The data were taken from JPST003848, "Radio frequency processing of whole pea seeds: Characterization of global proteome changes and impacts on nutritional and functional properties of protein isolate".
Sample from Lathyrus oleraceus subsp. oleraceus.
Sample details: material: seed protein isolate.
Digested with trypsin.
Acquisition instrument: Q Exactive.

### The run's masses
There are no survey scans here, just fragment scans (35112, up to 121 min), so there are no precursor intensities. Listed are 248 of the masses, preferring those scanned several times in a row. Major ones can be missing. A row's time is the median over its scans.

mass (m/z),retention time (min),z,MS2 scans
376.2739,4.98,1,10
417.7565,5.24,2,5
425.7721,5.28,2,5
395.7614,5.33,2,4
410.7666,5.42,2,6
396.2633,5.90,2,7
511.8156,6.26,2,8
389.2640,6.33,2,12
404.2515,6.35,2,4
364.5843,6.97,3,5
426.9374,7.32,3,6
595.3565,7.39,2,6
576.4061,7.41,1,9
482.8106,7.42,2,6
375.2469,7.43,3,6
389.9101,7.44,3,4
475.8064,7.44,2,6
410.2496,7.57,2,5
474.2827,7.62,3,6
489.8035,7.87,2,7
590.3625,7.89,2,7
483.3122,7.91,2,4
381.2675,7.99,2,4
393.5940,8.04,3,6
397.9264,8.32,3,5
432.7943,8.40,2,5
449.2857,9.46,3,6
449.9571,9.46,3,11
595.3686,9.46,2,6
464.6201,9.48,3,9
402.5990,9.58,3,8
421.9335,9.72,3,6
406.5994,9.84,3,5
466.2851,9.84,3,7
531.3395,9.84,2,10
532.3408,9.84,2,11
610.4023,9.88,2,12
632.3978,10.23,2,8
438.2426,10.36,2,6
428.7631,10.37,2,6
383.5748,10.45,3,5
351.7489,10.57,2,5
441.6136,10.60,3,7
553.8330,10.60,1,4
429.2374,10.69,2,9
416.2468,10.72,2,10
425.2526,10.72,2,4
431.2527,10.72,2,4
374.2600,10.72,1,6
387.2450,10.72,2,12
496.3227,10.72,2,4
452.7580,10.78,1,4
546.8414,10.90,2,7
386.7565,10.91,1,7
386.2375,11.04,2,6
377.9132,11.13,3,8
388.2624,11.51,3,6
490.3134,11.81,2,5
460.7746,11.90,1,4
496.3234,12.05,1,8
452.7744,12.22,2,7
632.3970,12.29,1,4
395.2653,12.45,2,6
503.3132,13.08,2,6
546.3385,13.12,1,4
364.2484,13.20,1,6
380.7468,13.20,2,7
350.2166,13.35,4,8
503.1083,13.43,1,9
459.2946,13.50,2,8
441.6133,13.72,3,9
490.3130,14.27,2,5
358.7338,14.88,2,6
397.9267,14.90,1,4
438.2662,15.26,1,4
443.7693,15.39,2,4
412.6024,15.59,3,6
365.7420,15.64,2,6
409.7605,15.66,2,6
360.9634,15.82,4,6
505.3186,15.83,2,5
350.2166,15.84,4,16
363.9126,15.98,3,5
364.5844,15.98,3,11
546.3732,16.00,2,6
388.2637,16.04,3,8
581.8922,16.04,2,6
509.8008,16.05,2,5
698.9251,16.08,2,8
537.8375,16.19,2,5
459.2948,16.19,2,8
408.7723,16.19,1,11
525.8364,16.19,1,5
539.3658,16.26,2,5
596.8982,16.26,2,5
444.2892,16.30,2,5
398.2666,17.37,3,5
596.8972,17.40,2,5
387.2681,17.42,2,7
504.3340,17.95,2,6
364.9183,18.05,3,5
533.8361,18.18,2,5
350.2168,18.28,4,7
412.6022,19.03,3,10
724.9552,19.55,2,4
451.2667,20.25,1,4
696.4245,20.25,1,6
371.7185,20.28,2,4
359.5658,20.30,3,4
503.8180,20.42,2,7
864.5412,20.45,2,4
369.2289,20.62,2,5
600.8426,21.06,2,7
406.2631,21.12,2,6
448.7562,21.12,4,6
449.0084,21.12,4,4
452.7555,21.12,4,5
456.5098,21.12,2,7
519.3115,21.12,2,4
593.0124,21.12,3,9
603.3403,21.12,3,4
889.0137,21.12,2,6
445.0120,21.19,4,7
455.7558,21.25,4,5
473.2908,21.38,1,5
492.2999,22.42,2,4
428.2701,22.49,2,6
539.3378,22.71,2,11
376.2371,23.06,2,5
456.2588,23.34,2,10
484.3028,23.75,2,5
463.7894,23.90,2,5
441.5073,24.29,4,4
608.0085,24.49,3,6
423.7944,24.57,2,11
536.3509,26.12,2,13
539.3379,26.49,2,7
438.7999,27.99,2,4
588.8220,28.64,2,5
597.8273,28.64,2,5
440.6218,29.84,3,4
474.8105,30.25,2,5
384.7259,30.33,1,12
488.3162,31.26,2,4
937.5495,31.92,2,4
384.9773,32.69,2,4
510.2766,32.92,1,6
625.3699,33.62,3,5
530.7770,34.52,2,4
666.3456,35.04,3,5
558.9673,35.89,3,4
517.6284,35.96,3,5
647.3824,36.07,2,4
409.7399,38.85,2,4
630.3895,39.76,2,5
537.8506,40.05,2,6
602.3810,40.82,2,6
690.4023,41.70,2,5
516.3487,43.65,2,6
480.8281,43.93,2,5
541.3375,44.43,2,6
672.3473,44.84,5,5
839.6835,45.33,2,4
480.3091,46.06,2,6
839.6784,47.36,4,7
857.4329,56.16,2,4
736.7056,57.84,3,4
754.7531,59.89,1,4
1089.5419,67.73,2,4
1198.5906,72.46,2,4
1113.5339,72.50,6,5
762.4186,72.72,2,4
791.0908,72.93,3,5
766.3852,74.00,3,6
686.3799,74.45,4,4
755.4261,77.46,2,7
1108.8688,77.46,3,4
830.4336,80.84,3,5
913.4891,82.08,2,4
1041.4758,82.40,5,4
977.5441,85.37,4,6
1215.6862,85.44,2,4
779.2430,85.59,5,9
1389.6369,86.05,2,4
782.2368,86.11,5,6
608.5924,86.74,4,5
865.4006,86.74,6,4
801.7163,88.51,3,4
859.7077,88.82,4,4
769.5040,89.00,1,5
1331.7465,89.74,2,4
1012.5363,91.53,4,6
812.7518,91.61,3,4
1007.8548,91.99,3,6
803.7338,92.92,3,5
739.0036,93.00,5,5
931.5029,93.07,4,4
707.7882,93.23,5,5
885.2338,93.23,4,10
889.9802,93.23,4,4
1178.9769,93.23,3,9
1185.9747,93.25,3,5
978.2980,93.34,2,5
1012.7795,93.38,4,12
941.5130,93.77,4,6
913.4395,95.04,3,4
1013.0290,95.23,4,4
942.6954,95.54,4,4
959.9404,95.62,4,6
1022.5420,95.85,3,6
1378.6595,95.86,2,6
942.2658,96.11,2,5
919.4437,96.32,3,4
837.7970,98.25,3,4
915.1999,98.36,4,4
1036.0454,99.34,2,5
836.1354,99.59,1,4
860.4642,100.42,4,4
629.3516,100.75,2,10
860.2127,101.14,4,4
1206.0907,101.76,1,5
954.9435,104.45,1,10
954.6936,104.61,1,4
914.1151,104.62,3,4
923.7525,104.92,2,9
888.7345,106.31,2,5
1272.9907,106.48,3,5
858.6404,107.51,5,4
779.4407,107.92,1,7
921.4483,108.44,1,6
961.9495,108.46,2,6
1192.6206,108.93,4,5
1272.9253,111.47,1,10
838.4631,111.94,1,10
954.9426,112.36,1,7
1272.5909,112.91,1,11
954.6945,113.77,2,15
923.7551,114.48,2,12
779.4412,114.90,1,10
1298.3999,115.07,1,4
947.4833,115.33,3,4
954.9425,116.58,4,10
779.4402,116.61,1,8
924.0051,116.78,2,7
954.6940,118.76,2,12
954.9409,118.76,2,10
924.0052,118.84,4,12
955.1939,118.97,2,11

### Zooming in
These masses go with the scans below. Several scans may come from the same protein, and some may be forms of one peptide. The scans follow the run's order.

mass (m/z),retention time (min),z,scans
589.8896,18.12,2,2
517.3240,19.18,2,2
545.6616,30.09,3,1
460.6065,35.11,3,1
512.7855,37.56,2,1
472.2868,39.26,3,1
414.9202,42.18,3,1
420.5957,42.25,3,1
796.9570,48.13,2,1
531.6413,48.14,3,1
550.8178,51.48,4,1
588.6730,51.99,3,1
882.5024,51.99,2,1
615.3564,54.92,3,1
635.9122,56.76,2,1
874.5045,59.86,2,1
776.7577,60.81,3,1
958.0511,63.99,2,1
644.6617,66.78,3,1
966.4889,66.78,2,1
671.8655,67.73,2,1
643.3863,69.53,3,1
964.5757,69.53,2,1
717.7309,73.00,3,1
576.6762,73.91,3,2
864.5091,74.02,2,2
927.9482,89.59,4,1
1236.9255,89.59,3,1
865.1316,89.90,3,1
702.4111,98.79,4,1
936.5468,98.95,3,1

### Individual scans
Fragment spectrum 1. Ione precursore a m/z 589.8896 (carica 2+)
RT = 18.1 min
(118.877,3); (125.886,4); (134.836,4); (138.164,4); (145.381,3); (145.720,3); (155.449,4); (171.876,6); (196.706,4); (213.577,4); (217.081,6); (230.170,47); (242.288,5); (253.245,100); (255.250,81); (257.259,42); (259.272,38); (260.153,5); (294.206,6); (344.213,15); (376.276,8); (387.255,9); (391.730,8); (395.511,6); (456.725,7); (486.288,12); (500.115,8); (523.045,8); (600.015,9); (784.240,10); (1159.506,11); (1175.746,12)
Proposed sequence: none found

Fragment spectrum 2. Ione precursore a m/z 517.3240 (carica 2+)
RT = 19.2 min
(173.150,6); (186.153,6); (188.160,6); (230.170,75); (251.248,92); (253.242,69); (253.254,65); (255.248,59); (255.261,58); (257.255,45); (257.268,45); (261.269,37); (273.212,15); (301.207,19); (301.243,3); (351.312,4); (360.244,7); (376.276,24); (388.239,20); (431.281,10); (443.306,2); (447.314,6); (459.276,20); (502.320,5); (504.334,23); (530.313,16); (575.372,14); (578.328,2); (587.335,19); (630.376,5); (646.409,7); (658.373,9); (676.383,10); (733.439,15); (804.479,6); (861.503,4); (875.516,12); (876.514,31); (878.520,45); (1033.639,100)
Proposed sequence: [TMT6plex]-ASAAGAK[TMT6plex] (prob. 0.99)
Source protein: 60S ribosomal protein L22B (KIW84_030554, A0A9D4XTF6)
Peak identities: whole tag = 230.170 | a1 = 273.212 | b1 = 301.207 | a2 = 360.244 | y1 = 376.276 | b2 = 388.239 | a3 = 431.281 | y2 = 447.314 | b3 = 459.276 | a4 = 502.320 | y3 = 504.334 | b4 = 530.313 | y4 = 575.372 | b5 = 587.335 | a6 = 630.376 | y5 = 646.409 | b6 = 658.373 | y6 = 733.439 | precursor = 1033.639

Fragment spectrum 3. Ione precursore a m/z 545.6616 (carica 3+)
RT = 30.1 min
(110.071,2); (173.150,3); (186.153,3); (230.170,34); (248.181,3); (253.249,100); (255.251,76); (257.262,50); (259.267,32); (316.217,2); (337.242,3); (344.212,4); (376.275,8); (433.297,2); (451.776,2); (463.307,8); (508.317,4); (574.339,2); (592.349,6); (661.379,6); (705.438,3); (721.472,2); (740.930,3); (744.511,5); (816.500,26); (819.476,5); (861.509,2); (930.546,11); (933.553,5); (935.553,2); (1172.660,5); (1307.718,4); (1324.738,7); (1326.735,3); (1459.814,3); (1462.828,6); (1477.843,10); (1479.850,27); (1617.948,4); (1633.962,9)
Proposed sequence: [TMT6plex]-NK[TMT6plex]DNLESK[TMT6plex] (prob. 0.99)
Source protein: a variant or close relative of Phosphoglucomutase, cytoplasmic (PGM1, Q9SM60)
Peak identities: whole tag = 230.170 | a1 = 316.217 | b1 = 344.212 | y1 = 376.275 | y2 = 463.307 | y3-H2O = 574.339 | y3 = 592.349 | y4 = 705.438 | b3 = 816.500 | y5 = 819.476 | b4 = 930.546 | b6 = 1172.660

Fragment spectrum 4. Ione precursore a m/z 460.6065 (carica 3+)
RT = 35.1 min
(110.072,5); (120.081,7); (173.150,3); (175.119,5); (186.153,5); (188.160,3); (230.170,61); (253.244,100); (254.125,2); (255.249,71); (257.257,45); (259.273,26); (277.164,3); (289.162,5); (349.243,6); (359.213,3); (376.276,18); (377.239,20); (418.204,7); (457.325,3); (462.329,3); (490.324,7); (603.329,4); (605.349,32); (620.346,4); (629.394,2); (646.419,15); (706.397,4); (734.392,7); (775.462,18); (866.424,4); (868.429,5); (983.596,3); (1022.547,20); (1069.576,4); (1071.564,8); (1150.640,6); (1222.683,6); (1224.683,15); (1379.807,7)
Proposed sequence: [TMT6plex]-FLDENRK[TMT6plex] (prob. 0.99)
Source protein: Uridine 5'-monophosphate synthase (KIW84_056101, A0A9D4WYE7)
Peak identities: Imm-F = 120.081 | whole tag = 230.170 | a1 = 349.243 | y1 = 376.276 | b1 = 377.239 | a2 = 462.329 | b2 = 490.324 | b3 = 605.349 | y3-NH3 = 629.394 | y3 = 646.419 | a4 = 706.397 | b4 = 734.392 | y4 = 775.462 | precursor = 1379.807

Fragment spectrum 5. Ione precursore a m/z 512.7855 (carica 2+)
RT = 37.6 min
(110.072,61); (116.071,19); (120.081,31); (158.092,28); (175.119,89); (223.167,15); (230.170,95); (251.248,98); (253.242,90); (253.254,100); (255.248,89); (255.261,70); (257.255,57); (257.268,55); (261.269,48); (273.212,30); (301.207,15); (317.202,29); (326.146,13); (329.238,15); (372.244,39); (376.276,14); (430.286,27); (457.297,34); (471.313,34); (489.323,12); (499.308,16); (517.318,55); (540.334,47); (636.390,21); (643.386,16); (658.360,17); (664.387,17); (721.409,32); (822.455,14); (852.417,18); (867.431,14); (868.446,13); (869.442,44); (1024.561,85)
Proposed sequence: [TMT6plex]-SLSFGER (prob. 0.99)
Source protein: Uridine 5'-monophosphate synthase (KIW84_056101, A0A9D4WYE7)
Peak identities: Imm-F = 120.081 | y1-NH3 = 158.092 | y1 = 175.119 | whole tag = 230.170 | b1 = 317.202 | b2 = 430.286 | a3 = 489.323 | b3-H2O = 499.308 | b3 = 517.318 | a4 = 636.390 | b4 = 664.387 | b5 = 721.409 | precursor = 1024.561

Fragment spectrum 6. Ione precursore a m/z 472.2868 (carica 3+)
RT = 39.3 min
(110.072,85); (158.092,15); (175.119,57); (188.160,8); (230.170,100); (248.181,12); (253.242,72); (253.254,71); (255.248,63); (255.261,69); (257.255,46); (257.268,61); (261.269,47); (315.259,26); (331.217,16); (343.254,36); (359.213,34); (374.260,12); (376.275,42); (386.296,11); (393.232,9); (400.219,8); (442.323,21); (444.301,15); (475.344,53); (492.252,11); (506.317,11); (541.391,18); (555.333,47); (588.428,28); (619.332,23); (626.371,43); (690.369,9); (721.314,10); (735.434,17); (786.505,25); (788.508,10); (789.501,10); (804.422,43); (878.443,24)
Proposed sequence: [TMT6plex]-ELM[Oxidation]AHLVK[TMT6plex] (prob. 0.99)
Source protein: Phosphoglucomutase, cytoplasmic (PGM1, Q9SM60)
Peak identities: Imm-H = 110.072 | whole tag = 230.170 | a1 = 331.217 | b1 = 359.213 | y1 = 376.275 | a2 = 444.301 | y2 = 475.344 | b3-CH4SO = 555.333 | y3 = 588.428 | b3 = 619.332 | b4-CH4SO = 626.371 | b4 = 690.369

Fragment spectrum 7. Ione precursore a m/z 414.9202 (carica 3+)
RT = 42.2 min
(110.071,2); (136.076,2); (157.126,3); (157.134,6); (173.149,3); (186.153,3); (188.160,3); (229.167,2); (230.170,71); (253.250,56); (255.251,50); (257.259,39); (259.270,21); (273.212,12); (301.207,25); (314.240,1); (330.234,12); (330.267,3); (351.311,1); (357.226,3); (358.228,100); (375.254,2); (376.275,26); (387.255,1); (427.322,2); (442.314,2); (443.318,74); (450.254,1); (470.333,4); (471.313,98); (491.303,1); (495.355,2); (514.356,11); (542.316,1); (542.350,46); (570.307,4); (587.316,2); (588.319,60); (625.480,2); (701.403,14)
Proposed sequence: [TMT6plex]-AGIALN[Ammonia-loss]DK[TMT6plex] (prob. 0.75)
Source protein: Glyceraldehyde-3-phosphate dehydrogenase, cytosolic (GAPC1, P34922), if the peptide is right
Peak identities: whole tag = 230.170 | a1 = 273.212 | b1 = 301.207 | a2 = 330.234 | b2 = 358.228 | y1 = 376.275 | a3 = 443.318 | b3 = 471.313 | y2 = 491.303 | a4 = 514.356 | b4 = 542.350 | y3-H2O = 570.307 | y3 = 588.319 | y4 = 701.403

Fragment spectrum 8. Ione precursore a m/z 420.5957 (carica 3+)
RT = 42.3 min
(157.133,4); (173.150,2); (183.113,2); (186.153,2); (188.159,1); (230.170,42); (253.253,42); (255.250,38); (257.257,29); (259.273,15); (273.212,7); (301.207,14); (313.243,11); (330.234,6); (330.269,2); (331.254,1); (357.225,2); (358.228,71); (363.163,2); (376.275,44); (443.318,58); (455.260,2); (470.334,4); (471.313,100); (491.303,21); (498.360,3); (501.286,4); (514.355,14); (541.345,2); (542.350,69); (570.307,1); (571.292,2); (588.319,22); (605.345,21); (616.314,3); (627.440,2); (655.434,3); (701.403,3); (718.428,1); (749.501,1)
Proposed sequence: [TMT6plex]-AGIALNDK[TMT6plex] (prob. 0.99)
Source protein: Glyceraldehyde-3-phosphate dehydrogenase, cytosolic (GAPC1, P34922)
Peak identities: whole tag = 230.170 | a1 = 273.212 | b1 = 301.207 | a2 = 330.234 | b2 = 358.228 | y1 = 376.275 | a3 = 443.318 | b3 = 471.313 | y2 = 491.303 | a4 = 514.355 | b4 = 542.350 | y3-NH3 = 588.319 | y3 = 605.345 | a5 = 627.440 | b5 = 655.434 | y4-NH3 = 701.403 | y4 = 718.428

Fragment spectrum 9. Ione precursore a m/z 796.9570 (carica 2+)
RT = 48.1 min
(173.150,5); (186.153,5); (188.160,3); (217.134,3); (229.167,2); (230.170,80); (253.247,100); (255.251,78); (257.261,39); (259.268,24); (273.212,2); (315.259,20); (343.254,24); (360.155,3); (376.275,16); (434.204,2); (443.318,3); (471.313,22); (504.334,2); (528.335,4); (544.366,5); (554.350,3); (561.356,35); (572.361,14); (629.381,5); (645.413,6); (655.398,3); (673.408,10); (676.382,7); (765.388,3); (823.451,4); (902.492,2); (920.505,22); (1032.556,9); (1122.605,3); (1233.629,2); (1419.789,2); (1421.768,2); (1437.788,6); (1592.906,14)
Proposed sequence: [TMT6plex]-IQTTPFDGQK[TMT6plex] (prob. 0.99)
Source protein: Phosphoglucomutase, cytoplasmic (PGM1, Q9SM60)
Peak identities: whole tag = 230.170 | a1 = 315.259 | b1 = 343.254 | internal PFD = 360.155 | y1 = 376.275 | a2 = 443.318 | b2 = 471.313 | y2 = 504.334 | a3 = 544.366 | b3-H2O = 554.350 | y3 = 561.356 | b3 = 572.361 | a4 = 645.413 | b4-H2O = 655.398 | b4 = 673.408 | y4 = 676.382 | y5 = 823.451 | y6-H2O = 902.492 | y6 = 920.505 | b7 = 1032.556 | y8 = 1122.605 | y9-NH3 = 1233.629 | precursor = 1592.906

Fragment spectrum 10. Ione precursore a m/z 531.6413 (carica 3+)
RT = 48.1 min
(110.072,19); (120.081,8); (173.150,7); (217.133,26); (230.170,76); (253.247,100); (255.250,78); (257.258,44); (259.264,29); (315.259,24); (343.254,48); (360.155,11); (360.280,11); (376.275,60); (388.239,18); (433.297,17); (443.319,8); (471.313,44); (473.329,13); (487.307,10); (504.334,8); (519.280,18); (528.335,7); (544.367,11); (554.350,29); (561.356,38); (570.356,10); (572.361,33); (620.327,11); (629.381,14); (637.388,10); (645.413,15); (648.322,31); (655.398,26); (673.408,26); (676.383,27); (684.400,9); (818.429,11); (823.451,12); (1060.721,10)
Same neutral mass as scan 9, in a different charge state and at about the same time. Recurring here: that scan's b2, b3, b4, y1, y2, y3, y4 and y5.
Proposed sequence: [TMT6plex]-IQTTPFDGQK[TMT6plex] (prob. 0.99)
Source protein: Phosphoglucomutase, cytoplasmic (PGM1, Q9SM60)
Peak identities: Imm-F = 120.081 | whole tag = 230.170 | a1 = 315.259 | b1 = 343.254 | internal PFD = 360.155 | y1 = 376.275 | a2 = 443.319 | b2 = 471.313 | y2-NH3 = 487.307 | y2 = 504.334 | a3 = 544.367 | b3-H2O = 554.350 | y3 = 561.356 | b3 = 572.361 | a4 = 645.413 | b4-H2O = 655.398 | b4 = 673.408 | y4 = 676.383 | y5 = 823.451

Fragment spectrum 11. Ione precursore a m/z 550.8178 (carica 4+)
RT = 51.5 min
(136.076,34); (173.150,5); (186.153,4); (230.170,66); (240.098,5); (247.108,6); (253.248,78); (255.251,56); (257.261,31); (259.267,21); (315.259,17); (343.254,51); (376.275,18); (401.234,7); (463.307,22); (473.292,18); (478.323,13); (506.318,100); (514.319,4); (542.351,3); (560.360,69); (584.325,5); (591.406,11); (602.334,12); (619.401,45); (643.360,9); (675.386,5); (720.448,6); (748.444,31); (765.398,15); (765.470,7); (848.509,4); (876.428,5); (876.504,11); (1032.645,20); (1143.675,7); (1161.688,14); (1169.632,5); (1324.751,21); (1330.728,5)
Proposed sequence: [TMT6plex]-LYIEQYEK[TMT6plex]DPSK[TMT6plex] (prob. 0.99)
Source protein: Phosphoglucomutase, cytoplasmic (PGM1, Q9SM60)
Peak identities: Imm-Y = 136.076 | whole tag = 230.170 | a1 = 315.259 | b1 = 343.254 | y1 = 376.275 | y2 = 463.307 | internal K[TMT6plex]D = 473.292 | a2 = 478.323 | b2 = 506.318 | y3-H2O = 542.351 | y3 = 560.360 | internal EK[TMT6plex]D-H2O = 584.325 | a3 = 591.406 | internal EK[TMT6plex]D = 602.334 | b3 = 619.401 | y4 = 675.386 | a4 = 720.448 | b4 = 748.444 | internal YEK[TMT6plex]D = 765.398 | a5 = 848.509 | b5 = 876.504 | y5 = 1032.645 | y6-H2O = 1143.675 | y6 = 1161.688 | y7 = 1324.751

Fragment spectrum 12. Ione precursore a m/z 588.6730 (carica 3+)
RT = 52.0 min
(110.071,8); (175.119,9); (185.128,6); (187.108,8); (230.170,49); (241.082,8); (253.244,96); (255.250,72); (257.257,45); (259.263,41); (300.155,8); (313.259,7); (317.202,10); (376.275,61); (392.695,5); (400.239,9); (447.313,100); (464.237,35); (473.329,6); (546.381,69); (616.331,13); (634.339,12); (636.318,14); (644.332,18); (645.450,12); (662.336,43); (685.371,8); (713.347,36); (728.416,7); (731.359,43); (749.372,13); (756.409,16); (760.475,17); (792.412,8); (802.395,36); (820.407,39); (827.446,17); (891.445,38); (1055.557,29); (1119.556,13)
Proposed sequence: [TMT6plex]-SM[Oxidation]PTSAALDVVAK[TMT6plex] (prob. 0.99)
Source protein: Phosphoglucomutase, cytoplasmic (PGM1, Q9SM60)
Peak identities: internal AL = 185.128 | whole tag = 230.170 | internal ALD = 300.155 | b1 = 317.202 | y1 = 376.275 | b2-CH4SO = 400.239 | y2 = 447.313 | b2 = 464.237 | y3 = 546.381 | a4 = 634.339 | b4-H2O = 644.332 | y4 = 645.450 | b4 = 662.336 | b5-CH4SO = 685.371 | b5-H2O = 731.359 | b5 = 749.372 | b6-CH4SO = 756.409 | y5 = 760.475 | a6 = 792.412 | b6-H2O = 802.395 | b6 = 820.407 | b7-CH4SO = 827.446 | b7 = 891.445 | b9-CH4SO = 1055.557 | b9 = 1119.556

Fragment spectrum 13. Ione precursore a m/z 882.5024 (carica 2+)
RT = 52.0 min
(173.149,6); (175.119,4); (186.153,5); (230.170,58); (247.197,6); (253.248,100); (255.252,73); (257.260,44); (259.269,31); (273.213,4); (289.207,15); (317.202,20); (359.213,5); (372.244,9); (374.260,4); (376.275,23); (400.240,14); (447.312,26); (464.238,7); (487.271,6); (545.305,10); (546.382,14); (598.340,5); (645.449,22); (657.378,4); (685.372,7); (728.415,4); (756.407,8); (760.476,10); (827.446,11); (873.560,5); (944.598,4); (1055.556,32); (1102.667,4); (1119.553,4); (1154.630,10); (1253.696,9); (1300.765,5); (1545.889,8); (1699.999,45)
Same neutral mass as scan 12, at another charge and at about the same time. Recurring here: that scan's b1, b2, b9, y1, y2, y3, y4 and y5.
Proposed sequence: [TMT6plex]-SM[Oxidation]PTSAALDVVAK[TMT6plex] (prob. 0.99)
Source protein: Phosphoglucomutase, cytoplasmic (PGM1, Q9SM60)
Peak identities: whole tag = 230.170 | a1 = 289.207 | b1 = 317.202 | y1 = 376.275 | b2-CH4SO = 400.240 | y2 = 447.312 | b2 = 464.238 | y3 = 546.382 | b4-CH4SO = 598.340 | y4 = 645.449 | b5-CH4SO = 685.372 | b6-CH4SO = 756.407 | y5 = 760.476 | b7-CH4SO = 827.446 | y6 = 873.560 | y7 = 944.598 | b9-CH4SO = 1055.556 | y9 = 1102.667 | b9 = 1119.553 | b10-CH4SO = 1154.630 | b11-CH4SO = 1253.696 | y11 = 1300.765

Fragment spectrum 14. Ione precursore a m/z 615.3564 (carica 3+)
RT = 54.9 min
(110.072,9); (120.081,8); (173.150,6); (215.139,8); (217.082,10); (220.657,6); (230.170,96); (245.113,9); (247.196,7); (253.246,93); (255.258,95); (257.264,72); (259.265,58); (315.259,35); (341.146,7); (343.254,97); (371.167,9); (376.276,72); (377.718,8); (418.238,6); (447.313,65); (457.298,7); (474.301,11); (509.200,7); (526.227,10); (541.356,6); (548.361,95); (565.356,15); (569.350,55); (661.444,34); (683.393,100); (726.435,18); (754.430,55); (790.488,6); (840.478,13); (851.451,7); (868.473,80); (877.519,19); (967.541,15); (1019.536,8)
Proposed sequence: [TMT6plex]-LPENANVSEITAK[TMT6plex] (prob. 0.99)
Source protein: SHSP domain-containing protein (KIW84_045663, A0A9D4XL88)
Peak identities: internal IT = 215.139 | internal SE = 217.082 | whole tag = 230.170 | a1 = 315.259 | internal PEN = 341.146 | b1 = 343.254 | y1 = 376.276 | y2 = 447.313 | internal PENAN = 526.227 | a3 = 541.356 | y3 = 548.361 | b3 = 569.350 | y4 = 661.444 | b4 = 683.393 | a5 = 726.435 | b5 = 754.430 | y5 = 790.488 | a6 = 840.478 | b6-NH3 = 851.451 | b6 = 868.473 | y6 = 877.519 | b7 = 967.541

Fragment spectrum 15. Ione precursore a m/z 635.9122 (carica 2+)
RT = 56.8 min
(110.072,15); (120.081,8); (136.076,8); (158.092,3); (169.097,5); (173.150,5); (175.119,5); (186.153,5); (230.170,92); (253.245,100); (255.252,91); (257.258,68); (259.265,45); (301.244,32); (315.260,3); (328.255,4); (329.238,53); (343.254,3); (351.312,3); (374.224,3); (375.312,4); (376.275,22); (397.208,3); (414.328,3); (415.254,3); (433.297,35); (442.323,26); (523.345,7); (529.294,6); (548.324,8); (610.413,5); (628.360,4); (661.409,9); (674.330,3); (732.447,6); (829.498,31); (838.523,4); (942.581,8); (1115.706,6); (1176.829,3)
Proposed sequence: [TMT6plex]-VLPALN[Deamidated]GK[TMT6plex] (prob. 0.99)
Source protein: Glyceraldehyde-3-phosphate dehydrogenase, cytosolic (GAPC1, P34922)
Peak identities: whole tag = 230.170 | a1 = 301.244 | b1 = 329.238 | y1 = 376.275 | internal PALN[Deamidated] = 397.208 | a2 = 414.328 | y6++ = 415.254 | y2 = 433.297 | b2 = 442.323 | y3 = 548.324 | b4 = 610.413 | y4 = 661.409 | y5 = 732.447 | y6 = 829.498 | b6 = 838.523 | y7 = 942.581

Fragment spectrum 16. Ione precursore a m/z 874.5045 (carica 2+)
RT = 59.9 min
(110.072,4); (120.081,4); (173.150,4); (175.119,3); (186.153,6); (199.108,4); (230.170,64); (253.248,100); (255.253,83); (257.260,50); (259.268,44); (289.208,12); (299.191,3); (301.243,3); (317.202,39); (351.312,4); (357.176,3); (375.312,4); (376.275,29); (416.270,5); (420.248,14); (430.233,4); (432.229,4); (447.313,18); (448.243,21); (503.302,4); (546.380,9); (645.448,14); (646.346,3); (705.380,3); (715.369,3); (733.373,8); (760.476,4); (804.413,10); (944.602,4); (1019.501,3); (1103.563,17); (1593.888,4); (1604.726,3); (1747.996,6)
Against scan 13, the neutral mass is about 16.00 Da lighter. The peaks in common include scan 13's b1, y1, y2, y3, y4, y5 and y7. Moved by the same mass: that scan's b2 to 448.243, b9 to 1103.563.
Proposed sequence: [TMT6plex]-SMPTSAALDVVAK[TMT6plex] (prob. 0.99)
Source protein: Phosphoglucomutase, cytoplasmic (PGM1, Q9SM60)
Peak identities: whole tag = 230.170 | a1 = 289.208 | b1 = 317.202 | internal PTSA = 357.176 | y1 = 376.275 | a2 = 420.248 | b2-H2O = 430.233 | y2 = 447.313 | b2 = 448.243 | y3 = 546.380 | y4 = 645.448 | b4 = 646.346 | a5 = 705.380 | b5-H2O = 715.369 | b5 = 733.373 | y5 = 760.476 | b6 = 804.413 | y7 = 944.602 | b9 = 1103.563 | precursor = 1747.996

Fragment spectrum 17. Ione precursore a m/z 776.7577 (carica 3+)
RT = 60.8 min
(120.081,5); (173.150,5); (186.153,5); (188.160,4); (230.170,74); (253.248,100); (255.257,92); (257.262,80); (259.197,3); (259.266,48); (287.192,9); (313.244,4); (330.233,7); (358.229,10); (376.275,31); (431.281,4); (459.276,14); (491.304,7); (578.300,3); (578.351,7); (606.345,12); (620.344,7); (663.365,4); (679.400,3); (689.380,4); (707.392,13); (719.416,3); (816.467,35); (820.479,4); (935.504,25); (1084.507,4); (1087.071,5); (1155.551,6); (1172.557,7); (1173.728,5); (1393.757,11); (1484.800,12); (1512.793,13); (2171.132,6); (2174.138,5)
Proposed sequence: [+229.1629]-GATFTIDC[+45.9877]AK[+229.1629]PVEDK[+229.1629] (prob. 0.90)
Source protein: 60S ribosomal protein L22B (KIW84_030554, A0A9D4XTF6)
Peak identities: Imm-F = 120.081 | whole tag = 230.170 | a1 = 259.197 | b1 = 287.192 | a2 = 330.233 | b2 = 358.229 | y1 = 376.275 | a3 = 431.281 | b3 = 459.276 | y2 = 491.304 | internal C[+45.9877]AK[+229.1629] = 578.300 | a4 = 578.351 | b4 = 606.345 | y3 = 620.344 | a5 = 679.400 | b5-H2O = 689.380 | b5 = 707.392 | y4 = 719.416 | y5 = 816.467 | b6 = 820.479 | b7 = 935.504 | b8 = 1084.507 | y6 = 1173.728 | y8 = 1393.757 | a10 = 1484.800 | b10 = 1512.793

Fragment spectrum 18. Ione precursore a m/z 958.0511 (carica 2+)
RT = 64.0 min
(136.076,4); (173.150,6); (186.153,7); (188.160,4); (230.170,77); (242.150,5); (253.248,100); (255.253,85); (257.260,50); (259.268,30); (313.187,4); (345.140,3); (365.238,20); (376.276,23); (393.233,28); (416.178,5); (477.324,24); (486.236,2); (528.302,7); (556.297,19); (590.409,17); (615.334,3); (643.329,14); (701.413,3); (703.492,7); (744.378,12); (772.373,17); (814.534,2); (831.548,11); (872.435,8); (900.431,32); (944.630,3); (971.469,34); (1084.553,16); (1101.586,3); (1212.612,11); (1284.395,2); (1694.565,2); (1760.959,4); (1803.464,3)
Proposed sequence: [TMT6plex]-YYSEQAIQIITK[TMT6plex] (prob. 0.99)
Source protein: Phosphoglucomutase, cytoplasmic (PGM1, Q9SM60)
Peak identities: Imm-Y = 136.076 | whole tag = 230.170 | internal IQ = 242.150 | internal QAI = 313.187 | internal SEQ = 345.140 | a1 = 365.238 | y1 = 376.276 | b1 = 393.233 | internal SEQA = 416.178 | y2 = 477.324 | a2 = 528.302 | b2 = 556.297 | y3 = 590.409 | a3 = 615.334 | b3 = 643.329 | y4 = 703.492 | a4 = 744.378 | b4 = 772.373 | y5 = 831.548 | a5 = 872.435 | b5 = 900.431 | y6 = 944.630 | b6 = 971.469 | b7 = 1084.553 | b8 = 1212.612

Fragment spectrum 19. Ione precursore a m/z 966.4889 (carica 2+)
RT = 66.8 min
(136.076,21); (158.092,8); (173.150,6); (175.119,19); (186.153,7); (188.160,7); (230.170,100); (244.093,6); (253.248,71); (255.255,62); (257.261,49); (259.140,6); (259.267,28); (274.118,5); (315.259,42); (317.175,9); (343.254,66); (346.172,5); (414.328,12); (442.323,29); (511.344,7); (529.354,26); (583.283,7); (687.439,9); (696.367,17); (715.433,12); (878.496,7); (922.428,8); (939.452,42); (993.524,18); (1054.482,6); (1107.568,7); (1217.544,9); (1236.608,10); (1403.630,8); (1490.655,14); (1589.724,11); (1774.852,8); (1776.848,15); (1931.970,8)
Proposed sequence: [TMT6plex]-LVSWYDNELGYSTR (prob. 0.99)
Source protein: Glyceraldehyde-3-phosphate dehydrogenase, cytosolic (GAPC1, P34922)
Peak identities: Imm-Y = 136.076 | y1-NH3 = 158.092 | y1 = 175.119 | whole tag = 230.170 | internal NE = 244.093 | y2-NH3 = 259.140 | internal SW = 274.118 | a1 = 315.259 | b1 = 343.254 | y3-NH3 = 346.172 | a2 = 414.328 | b2 = 442.323 | b3-H2O = 511.344 | b3 = 529.354 | y5 = 583.283 | a4 = 687.439 | y6 = 696.367 | b4 = 715.433 | b5 = 878.496 | y8-NH3 = 922.428 | y8 = 939.452 | b6 = 993.524 | y9 = 1054.482 | b7 = 1107.568 | y10 = 1217.544 | b8 = 1236.608 | y11 = 1403.630 | y12 = 1490.655 | y13 = 1589.724 | precursor = 1931.970

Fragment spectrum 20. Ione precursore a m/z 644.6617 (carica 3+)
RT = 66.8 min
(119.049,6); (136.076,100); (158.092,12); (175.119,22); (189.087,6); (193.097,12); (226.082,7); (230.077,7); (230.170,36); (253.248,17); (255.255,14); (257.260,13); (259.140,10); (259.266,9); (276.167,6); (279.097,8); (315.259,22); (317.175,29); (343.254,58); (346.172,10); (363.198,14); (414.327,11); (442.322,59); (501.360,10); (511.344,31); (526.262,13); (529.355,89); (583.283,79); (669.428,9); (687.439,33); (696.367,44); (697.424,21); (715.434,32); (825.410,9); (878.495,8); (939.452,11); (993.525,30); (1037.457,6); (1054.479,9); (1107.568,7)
The same neutral mass as scan 19, in a different charge state and at about the same time. Recurring here: that scan's b5, b6, b7, y1, y5, y6, y8 and y9.
Proposed sequence: [TMT6plex]-LVSWYDNELGYSTR (prob. 0.99)
Source protein: Glyceraldehyde-3-phosphate dehydrogenase, cytosolic (GAPC1, P34922)
Peak identities: Imm-Y = 136.076 | y1-NH3 = 158.092 | y1 = 175.119 | internal ST = 189.087 | internal DN = 230.077 | whole tag = 230.170 | y2-NH3 = 259.140 | y2 = 276.167 | internal YD = 279.097 | a1 = 315.259 | b1 = 343.254 | y3-NH3 = 346.172 | y3 = 363.198 | a2 = 414.327 | b2 = 442.322 | a3 = 501.360 | b3-H2O = 511.344 | y4 = 526.262 | b3 = 529.355 | y5 = 583.283 | a4 = 687.439 | y6 = 696.367 | b4-H2O = 697.424 | b4 = 715.434 | y7 = 825.410 | b5 = 878.495 | y8 = 939.452 | b6 = 993.525 | y9-NH3 = 1037.457 | y9 = 1054.479 | b7 = 1107.568

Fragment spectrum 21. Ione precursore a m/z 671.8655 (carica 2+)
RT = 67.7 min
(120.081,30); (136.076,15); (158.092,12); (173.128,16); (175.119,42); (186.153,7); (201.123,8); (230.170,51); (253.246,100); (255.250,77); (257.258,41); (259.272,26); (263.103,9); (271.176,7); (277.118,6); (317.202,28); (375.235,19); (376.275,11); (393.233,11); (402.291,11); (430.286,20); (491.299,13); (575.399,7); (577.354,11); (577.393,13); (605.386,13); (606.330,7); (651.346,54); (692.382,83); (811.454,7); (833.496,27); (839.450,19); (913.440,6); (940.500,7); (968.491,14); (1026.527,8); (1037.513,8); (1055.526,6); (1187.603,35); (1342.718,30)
Proposed sequence: [TMT6plex]-SIFDFESIR (prob. 0.99)
Source protein: Phosphoglucomutase, cytoplasmic (PGM1, Q9SM60)
Peak identities: Imm-F = 120.081 | y1-NH3 = 158.092 | internal SI-CO = 173.128 | y1 = 175.119 | internal SI = 201.123 | whole tag = 230.170 | internal FD = 263.103 | y2-NH3 = 271.176 | internal FE = 277.118 | b1 = 317.202 | y3 = 375.235 | a2 = 402.291 | b2 = 430.286 | b3 = 577.354 | y5 = 651.346 | b4 = 692.382 | a5 = 811.454 | b5 = 839.450 | y7 = 913.440 | a6 = 940.500 | b6 = 968.491 | y8 = 1026.527 | b7-H2O = 1037.513 | b7 = 1055.526 | precursor = 1342.718

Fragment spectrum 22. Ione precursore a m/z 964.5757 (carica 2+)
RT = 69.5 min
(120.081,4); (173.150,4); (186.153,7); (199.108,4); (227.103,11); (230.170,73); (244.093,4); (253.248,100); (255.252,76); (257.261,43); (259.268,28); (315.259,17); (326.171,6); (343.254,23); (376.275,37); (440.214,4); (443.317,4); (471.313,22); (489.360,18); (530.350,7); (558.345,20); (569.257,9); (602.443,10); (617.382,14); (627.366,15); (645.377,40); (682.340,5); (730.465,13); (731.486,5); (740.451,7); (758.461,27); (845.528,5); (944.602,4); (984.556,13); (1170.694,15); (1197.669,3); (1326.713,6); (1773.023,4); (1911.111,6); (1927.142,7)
Proposed sequence: [TMT6plex]-LQSSLPEVNEIIK[TMT6plex] (prob. 0.99)
Source protein: Phosphoglucomutase, cytoplasmic (PGM1, Q9SM60)
Peak identities: internal PE-CO = 199.108 | internal PE = 227.103 | whole tag = 230.170 | internal NE = 244.093 | a1 = 315.259 | internal PEV = 326.171 | b1 = 343.254 | y1 = 376.275 | internal PEVN = 440.214 | a2 = 443.317 | b2 = 471.313 | y2 = 489.360 | a3 = 530.350 | b3 = 558.345 | internal PEVNE = 569.257 | y3 = 602.443 | a4 = 617.382 | b4-H2O = 627.366 | b4 = 645.377 | internal PEVNEI = 682.340 | a5 = 730.465 | y4 = 731.486 | b5-H2O = 740.451 | b5 = 758.461 | y5 = 845.528 | y6 = 944.602 | b7 = 984.556 | y8 = 1170.694 | b9 = 1197.669 | b10 = 1326.713

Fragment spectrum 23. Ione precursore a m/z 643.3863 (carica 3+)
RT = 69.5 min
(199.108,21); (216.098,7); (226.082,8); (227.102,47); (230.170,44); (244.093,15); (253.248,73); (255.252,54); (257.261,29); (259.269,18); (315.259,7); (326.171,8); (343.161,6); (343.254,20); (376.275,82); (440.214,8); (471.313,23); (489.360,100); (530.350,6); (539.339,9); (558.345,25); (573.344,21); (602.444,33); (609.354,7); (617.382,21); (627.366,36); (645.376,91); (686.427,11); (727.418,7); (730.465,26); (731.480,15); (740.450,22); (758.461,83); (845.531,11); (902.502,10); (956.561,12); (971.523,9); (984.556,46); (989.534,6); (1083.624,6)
The same neutral mass as scan 22, in a different charge state and at about the same time. The peaks in common include that scan's b4, b5, b7, y1, y2, y3, y4 and y5.
Proposed sequence: [TMT6plex]-LQSSLPEVNEIIK[TMT6plex] (prob. 0.99)
Source protein: Phosphoglucomutase, cytoplasmic (PGM1, Q9SM60)
Peak identities: internal PE-CO = 199.108 | internal QS = 216.098 | internal NE-H2O = 226.082 | internal PE = 227.102 | whole tag = 230.170 | internal NE = 244.093 | a1 = 315.259 | internal PEV = 326.171 | internal EVN = 343.161 | b1 = 343.254 | y1 = 376.275 | internal PEVN = 440.214 | b2 = 471.313 | y2 = 489.360 | a3 = 530.350 | b3 = 558.345 | y3 = 602.444 | a4 = 617.382 | b4-H2O = 627.366 | b4 = 645.376 | a5 = 730.465 | y4 = 731.480 | b5-H2O = 740.450 | b5 = 758.461 | y5 = 845.531 | a7 = 956.561 | b7 = 984.556 | b8 = 1083.624
Likely interfering peptide: [TMT6plex]-TLEITDSVLSTYK[TMT6plex]/3 at m/z 643.37, with y2 = 539.339 | b3 = 573.344 | b4 = 686.427 | y4 = 727.418 | b6 = 902.502 | b7 = 989.534

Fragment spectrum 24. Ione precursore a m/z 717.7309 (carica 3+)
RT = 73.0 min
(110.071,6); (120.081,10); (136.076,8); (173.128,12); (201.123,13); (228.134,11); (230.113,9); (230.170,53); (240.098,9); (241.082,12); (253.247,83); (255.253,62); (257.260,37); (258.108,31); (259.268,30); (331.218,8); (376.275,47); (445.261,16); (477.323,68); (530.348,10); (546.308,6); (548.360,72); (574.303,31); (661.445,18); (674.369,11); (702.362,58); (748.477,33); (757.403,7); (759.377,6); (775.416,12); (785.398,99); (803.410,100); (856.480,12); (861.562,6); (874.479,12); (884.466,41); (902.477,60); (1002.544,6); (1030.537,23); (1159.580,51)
Proposed sequence: [TMT6plex]-TNEQTVQEMLSLATK[TMT6plex] (prob. 0.99)
Source protein: Variant 2, multicatalytic endopeptidase (KIW84_060305, A0A9D4W281)
Peak identities: internal TV-CO = 173.128 | internal TV = 201.123 | internal VQ = 228.134 | internal QT = 230.113 | whole tag = 230.170 | internal EQ-H2O = 240.098 | internal EQ = 258.108 | b1 = 331.218 | y1 = 376.275 | b2 = 445.261 | y2 = 477.323 | y3-H2O = 530.348 | a3 = 546.308 | y3 = 548.360 | b3 = 574.303 | y4 = 661.445 | a4 = 674.369 | b4 = 702.362 | y5 = 748.477 | a5 = 775.416 | b5-H2O = 785.398 | b5 = 803.410 | y6 = 861.562 | a6 = 874.479 | b6-H2O = 884.466 | b6 = 902.477 | a7 = 1002.544 | b7 = 1030.537 | b8 = 1159.580

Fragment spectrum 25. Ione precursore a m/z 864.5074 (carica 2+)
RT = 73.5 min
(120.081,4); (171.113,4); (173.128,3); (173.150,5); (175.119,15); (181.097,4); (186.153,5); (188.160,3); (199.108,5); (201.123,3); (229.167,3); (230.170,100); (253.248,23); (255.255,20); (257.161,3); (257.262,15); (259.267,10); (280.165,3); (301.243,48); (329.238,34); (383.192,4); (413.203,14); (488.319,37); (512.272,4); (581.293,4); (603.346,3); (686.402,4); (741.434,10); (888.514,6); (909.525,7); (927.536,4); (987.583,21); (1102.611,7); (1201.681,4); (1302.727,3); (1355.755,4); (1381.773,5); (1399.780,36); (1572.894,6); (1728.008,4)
Proposed sequence: [TMT6plex]-VPTVDVSVVDLTVR (prob. 0.99)
Source protein: Glyceraldehyde-3-phosphate dehydrogenase, cytosolic (GAPC1, P34922)
Peak identities: internal PT-CO = 171.113 | internal TV-CO = 173.128 | y1 = 175.119 | internal PT-H2O = 181.097 | internal PT = 199.108 | internal TV = 201.123 | whole tag = 230.170 | y2-NH3 = 257.161 | a1 = 301.243 | b1 = 329.238 | internal PTVD = 413.203 | y4 = 488.319 | internal PTVDV = 512.272 | y5 = 603.346 | b5 = 741.434 | y8 = 888.514 | b7-H2O = 909.525 | b7 = 927.536 | y9 = 987.583 | y10 = 1102.611 | y11 = 1201.681 | y12 = 1302.727 | y13-H2O = 1381.773 | y13 = 1399.780 | precursor = 1728.008

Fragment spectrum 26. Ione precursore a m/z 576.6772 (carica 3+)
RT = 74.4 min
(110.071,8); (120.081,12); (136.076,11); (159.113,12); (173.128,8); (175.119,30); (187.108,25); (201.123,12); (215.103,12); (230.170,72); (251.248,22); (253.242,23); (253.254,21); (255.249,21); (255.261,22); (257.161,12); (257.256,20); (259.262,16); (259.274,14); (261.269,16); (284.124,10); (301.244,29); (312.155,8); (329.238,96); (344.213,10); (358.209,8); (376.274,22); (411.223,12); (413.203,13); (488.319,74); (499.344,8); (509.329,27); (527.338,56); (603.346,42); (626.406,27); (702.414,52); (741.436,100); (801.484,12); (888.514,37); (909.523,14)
Same neutral mass as scan 25, at another charge. Shared peaks include scan 25's b1, b5, y1, y4, y5 and y8.
Proposed sequence: [TMT6plex]-VPTVDVSVVDLTVR (prob. 0.99)
Source protein: Glyceraldehyde-3-phosphate dehydrogenase, cytosolic (GAPC1, P34922)
Peak identities: internal VS-CO = 159.113 | internal TV-CO = 173.128 | y1 = 175.119 | internal VS = 187.108 | internal TV = 201.123 | internal VD = 215.103 | whole tag = 230.170 | y2-NH3 = 257.161 | a1 = 301.244 | b1 = 329.238 | y3-NH3 = 358.209 | internal PTVD = 413.203 | y4 = 488.319 | a3 = 499.344 | b3-H2O = 509.329 | b3 = 527.338 | y5 = 603.346 | b4 = 626.406 | y6 = 702.414 | b5 = 741.436 | y7 = 801.484 | y8 = 888.514 | b7-H2O = 909.523

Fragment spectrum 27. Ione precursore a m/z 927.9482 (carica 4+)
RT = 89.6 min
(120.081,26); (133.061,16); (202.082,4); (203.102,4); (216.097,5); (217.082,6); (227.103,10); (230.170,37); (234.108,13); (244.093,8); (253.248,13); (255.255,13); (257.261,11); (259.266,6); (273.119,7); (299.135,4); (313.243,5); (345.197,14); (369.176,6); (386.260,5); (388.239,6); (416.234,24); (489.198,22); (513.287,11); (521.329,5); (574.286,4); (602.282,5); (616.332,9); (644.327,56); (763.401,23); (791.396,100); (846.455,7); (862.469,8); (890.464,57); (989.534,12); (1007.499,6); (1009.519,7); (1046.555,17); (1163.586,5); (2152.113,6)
Proposed sequence: [+229.1629]-DAPMFVVGVNENEYK[+229.1629]PEFDIISNASC[+45.9877]TTN (prob. 0.90)
Source protein: Glyceraldehyde-3-phosphate dehydrogenase, cytosolic (GAPC1, P34922)
Peak identities: Imm-F = 120.081 | y1 = 133.061 | internal SN = 202.082 | internal TT = 203.102 | y2-H2O = 216.097 | y2-NH3 = 217.082 | internal PE = 227.103 | whole tag = 230.170 | y2 = 234.108 | internal NE = 244.093 | internal SNA = 273.119 | b1 = 345.197 | a2 = 388.239 | b2 = 416.234 | internal PEFD = 489.198 | b3 = 513.287 | internal YK[+229.1629] = 521.329 | internal PEFDI = 602.282 | a4 = 616.332 | b4 = 644.327 | a5 = 763.401 | b5 = 791.396 | a6 = 862.469 | b6 = 890.464 | b7 = 989.534 | b8 = 1046.555 | b15 = 2152.113

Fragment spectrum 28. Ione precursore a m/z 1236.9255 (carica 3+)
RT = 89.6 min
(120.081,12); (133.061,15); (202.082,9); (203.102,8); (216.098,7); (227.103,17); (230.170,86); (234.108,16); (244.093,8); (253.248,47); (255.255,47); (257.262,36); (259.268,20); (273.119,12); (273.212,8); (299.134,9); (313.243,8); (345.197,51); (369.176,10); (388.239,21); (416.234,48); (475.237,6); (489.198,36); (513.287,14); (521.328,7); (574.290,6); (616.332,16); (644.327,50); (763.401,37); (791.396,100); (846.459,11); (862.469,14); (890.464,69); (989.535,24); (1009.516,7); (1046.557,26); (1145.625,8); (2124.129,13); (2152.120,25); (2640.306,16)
The same neutral mass as scan 27, at another charge and at about the same time. Recurring here: scan 27's b4, b5, b6, b7, b8, b15, y1 and y2.
Proposed sequence: [+229.1629]-DAPMFVVGVNENEYK[+229.1629]PEFDIISNASC[+45.9877]TTN (prob. 0.90)
Source protein: Glyceraldehyde-3-phosphate dehydrogenase, cytosolic (GAPC1, P34922)
Peak identities: Imm-F = 120.081 | y1 = 133.061 | internal SN = 202.082 | internal TT = 203.102 | y2-H2O = 216.098 | internal PE = 227.103 | whole tag = 230.170 | y2 = 234.108 | internal NE = 244.093 | internal SNA = 273.119 | b1 = 345.197 | a2 = 388.239 | b2 = 416.234 | internal PMFV = 475.237 | internal PEFD = 489.198 | b3 = 513.287 | internal YK[+229.1629] = 521.328 | a4 = 616.332 | b4 = 644.327 | a5 = 763.401 | b5 = 791.396 | a6 = 862.469 | b6 = 890.464 | b7 = 989.535 | b8 = 1046.557 | b9 = 1145.625 | a15 = 2124.129 | b15 = 2152.120 | b19 = 2640.306

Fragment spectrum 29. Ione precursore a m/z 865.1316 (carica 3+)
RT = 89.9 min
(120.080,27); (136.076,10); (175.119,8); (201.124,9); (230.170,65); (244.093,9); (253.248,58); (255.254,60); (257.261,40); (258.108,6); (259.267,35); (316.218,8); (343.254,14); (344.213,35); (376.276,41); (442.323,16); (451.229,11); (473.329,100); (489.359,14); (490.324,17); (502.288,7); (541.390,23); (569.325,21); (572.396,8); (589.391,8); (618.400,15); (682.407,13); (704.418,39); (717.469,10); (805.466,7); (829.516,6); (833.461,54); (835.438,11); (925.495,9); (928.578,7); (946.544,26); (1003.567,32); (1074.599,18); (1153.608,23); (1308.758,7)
Proposed sequence: [+229.1629]-IFVDELGAQENSLINC[+45.9877]VPK[+229.1629] (prob. 0.90)
Source protein: Phosphoglucomutase, cytoplasmic (PGM1, Q9SM60)
Peak identities: Imm-F = 120.080 | internal SL = 201.124 | whole tag = 230.170 | internal EN = 244.093 | internal QE = 258.108 | b1 = 343.254 | y1 = 376.276 | y2 = 473.329 | b2 = 490.324 | y3 = 572.396 | b3 = 589.391 | b4 = 704.418 | a5 = 805.466 | b5 = 833.461 | y5 = 835.438 | b6 = 946.544 | b7 = 1003.567 | b8 = 1074.599

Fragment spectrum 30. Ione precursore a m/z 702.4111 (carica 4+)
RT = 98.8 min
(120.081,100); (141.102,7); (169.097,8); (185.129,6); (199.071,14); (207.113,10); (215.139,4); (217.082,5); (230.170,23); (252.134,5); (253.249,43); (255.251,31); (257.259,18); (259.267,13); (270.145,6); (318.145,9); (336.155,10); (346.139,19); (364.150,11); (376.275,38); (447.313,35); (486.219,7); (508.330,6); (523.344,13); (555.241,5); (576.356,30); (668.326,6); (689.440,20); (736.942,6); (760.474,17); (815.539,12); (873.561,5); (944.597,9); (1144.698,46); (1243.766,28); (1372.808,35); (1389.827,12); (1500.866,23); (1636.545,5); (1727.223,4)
Proposed sequence: [TMT6plex]-IK[TMT6plex]DSLEVEQLAEILEDFK[TMT6plex] (prob. 0.90)
Source protein: peptidyl-tRNA hydrolase (KIW84_074054, A0A9D4VR98)
Peak identities: Imm-F = 120.081 | internal LA = 185.129 | whole tag = 230.170 | y1 = 376.275 | internal EVEQ = 486.219 | b5++ = 508.330 | y2 = 523.344 | b3 = 815.539 | b6 = 1144.698 | b7 = 1243.766 | b8 = 1372.808 | b9 = 1500.866

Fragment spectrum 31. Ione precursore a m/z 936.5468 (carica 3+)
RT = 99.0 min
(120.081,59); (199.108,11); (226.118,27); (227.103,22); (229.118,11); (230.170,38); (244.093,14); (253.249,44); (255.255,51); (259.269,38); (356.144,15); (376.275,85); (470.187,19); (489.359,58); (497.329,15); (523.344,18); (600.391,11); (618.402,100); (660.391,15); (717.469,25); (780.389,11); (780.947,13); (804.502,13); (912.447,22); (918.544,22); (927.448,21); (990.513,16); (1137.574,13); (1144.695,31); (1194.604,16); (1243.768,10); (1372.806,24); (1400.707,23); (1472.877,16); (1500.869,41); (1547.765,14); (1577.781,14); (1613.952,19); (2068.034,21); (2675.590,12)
Proposed sequence: [TMT6plex]-IK[TMT6plex]DSLEVEQLAEILEDFK[TMT6plex] with an M+1 precursor (prob. 0.85)
Source protein: peptidyl-tRNA hydrolase (KIW84_074054, A0A9D4VR98)
Peak identities: Imm-F = 120.081 | whole tag = 230.170 | y1 = 376.275 | y2 = 523.344 | b6 = 1144.695 | b7 = 1243.768 | b8 = 1372.806 | a9 = 1472.877 | b9 = 1500.869 | b10 = 1613.952

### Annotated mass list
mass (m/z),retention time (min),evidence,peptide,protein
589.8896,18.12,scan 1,not assigned,-
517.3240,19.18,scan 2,[TMT6plex]-ASAAGAK[TMT6plex],60S ribosomal protein L22B (A0A9D4XTF6)
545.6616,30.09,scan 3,[TMT6plex]-NK[TMT6plex]DNLESK[TMT6plex],a variant or close relative of PGM1
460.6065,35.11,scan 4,[TMT6plex]-FLDENRK[TMT6plex],Uridine 5'-monophosphate synthase (A0A9D4WYE7)
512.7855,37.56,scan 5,[TMT6plex]-SLSFGER,Uridine 5'-monophosphate synthase (A0A9D4WYE7)
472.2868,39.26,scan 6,[TMT6plex]-ELM[Oxidation]AHLVK[TMT6plex],PGM1
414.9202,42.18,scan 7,[TMT6plex]-AGIALN[Ammonia-loss]DK[TMT6plex] (uncertain),"GAPC1, if the peptide is right"
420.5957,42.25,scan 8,[TMT6plex]-AGIALNDK[TMT6plex],GAPC1
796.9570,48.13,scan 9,[TMT6plex]-IQTTPFDGQK[TMT6plex],PGM1
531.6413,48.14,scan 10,[TMT6plex]-IQTTPFDGQK[TMT6plex],PGM1
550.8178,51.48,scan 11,[TMT6plex]-LYIEQYEK[TMT6plex]DPSK[TMT6plex],PGM1
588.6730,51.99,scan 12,[TMT6plex]-SM[Oxidation]PTSAALDVVAK[TMT6plex],PGM1
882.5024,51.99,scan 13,[TMT6plex]-SM[Oxidation]PTSAALDVVAK[TMT6plex],PGM1
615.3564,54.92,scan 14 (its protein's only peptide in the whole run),[TMT6plex]-LPENANVSEITAK[TMT6plex],SHSP domain-containing protein (A0A9D4XL88) (rests on one peptide)
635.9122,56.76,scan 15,[TMT6plex]-VLPALN[Deamidated]GK[TMT6plex],GAPC1
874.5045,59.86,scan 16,[TMT6plex]-SMPTSAALDVVAK[TMT6plex],PGM1
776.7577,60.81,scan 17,[+229.1629]-GATFTIDC[+45.9877]AK[+229.1629]PVEDK[+229.1629],60S ribosomal protein L22B (A0A9D4XTF6)
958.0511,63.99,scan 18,[TMT6plex]-YYSEQAIQIITK[TMT6plex],PGM1
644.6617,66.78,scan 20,[TMT6plex]-LVSWYDNELGYSTR,GAPC1
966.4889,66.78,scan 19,[TMT6plex]-LVSWYDNELGYSTR,GAPC1
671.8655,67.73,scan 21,[TMT6plex]-SIFDFESIR,PGM1
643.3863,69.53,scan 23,[TMT6plex]-LQSSLPEVNEIIK[TMT6plex],PGM1
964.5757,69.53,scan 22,[TMT6plex]-LQSSLPEVNEIIK[TMT6plex],PGM1
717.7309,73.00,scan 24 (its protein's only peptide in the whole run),[TMT6plex]-TNEQTVQEMLSLATK[TMT6plex],"Variant 2, multicatalytic endopeptidase (A0A9D4W281) (rests on one peptide)"
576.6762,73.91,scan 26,[TMT6plex]-VPTVDVSVVDLTVR,GAPC1
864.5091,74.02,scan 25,[TMT6plex]-VPTVDVSVVDLTVR,GAPC1
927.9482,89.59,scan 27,[+229.1629]-DAPMFVVGVNENEYK[+229.1629]PEFDIISNASC[+45.9877]TTN,GAPC1
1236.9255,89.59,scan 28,[+229.1629]-DAPMFVVGVNENEYK[+229.1629]PEFDIISNASC[+45.9877]TTN,GAPC1
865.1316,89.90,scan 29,[+229.1629]-IFVDELGAQENSLINC[+45.9877]VPK[+229.1629],PGM1
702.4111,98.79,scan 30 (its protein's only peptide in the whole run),[TMT6plex]-IK[TMT6plex]DSLEVEQLAEILEDFK[TMT6plex],peptidyl-tRNA hydrolase (A0A9D4VR98) (rests on one peptide)
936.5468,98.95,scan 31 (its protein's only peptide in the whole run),[TMT6plex]-IK[TMT6plex]DSLEVEQLAEILEDFK[TMT6plex] with an M+1 precursor,peptidyl-tRNA hydrolase (A0A9D4VR98) (rests on one peptide)

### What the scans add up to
- Scans 2 and 17: 2 peptides of 60S ribosomal protein L22B (KIW84_030554, A0A9D4XTF6). These scans cover residues 4-10 and 15-29 of its 124 residues.
- Scans 3, 6, 9, 10, 11, 12, 13, 16, 18, 21, 22, 23 and 29: 9 peptides of Phosphoglucomutase, cytoplasmic (PGM1, Q9SM60) or of its close relatives.
- Scans 4 and 5: 2 peptides of Uridine 5'-monophosphate synthase (KIW84_056101, A0A9D4WYE7). These scans cover residues 197-203 and 219-225 of its 478 residues.
- Scans 8, 15, 19, 20, 25, 26, 27 and 28: 5 peptides of Glyceraldehyde-3-phosphate dehydrogenase, cytosolic (GAPC1, P34922). These scans cover residues 130-158, 223-230, 238-251, 302-309 and 313-326 of its 338 residues. Scan 7 may belong here too.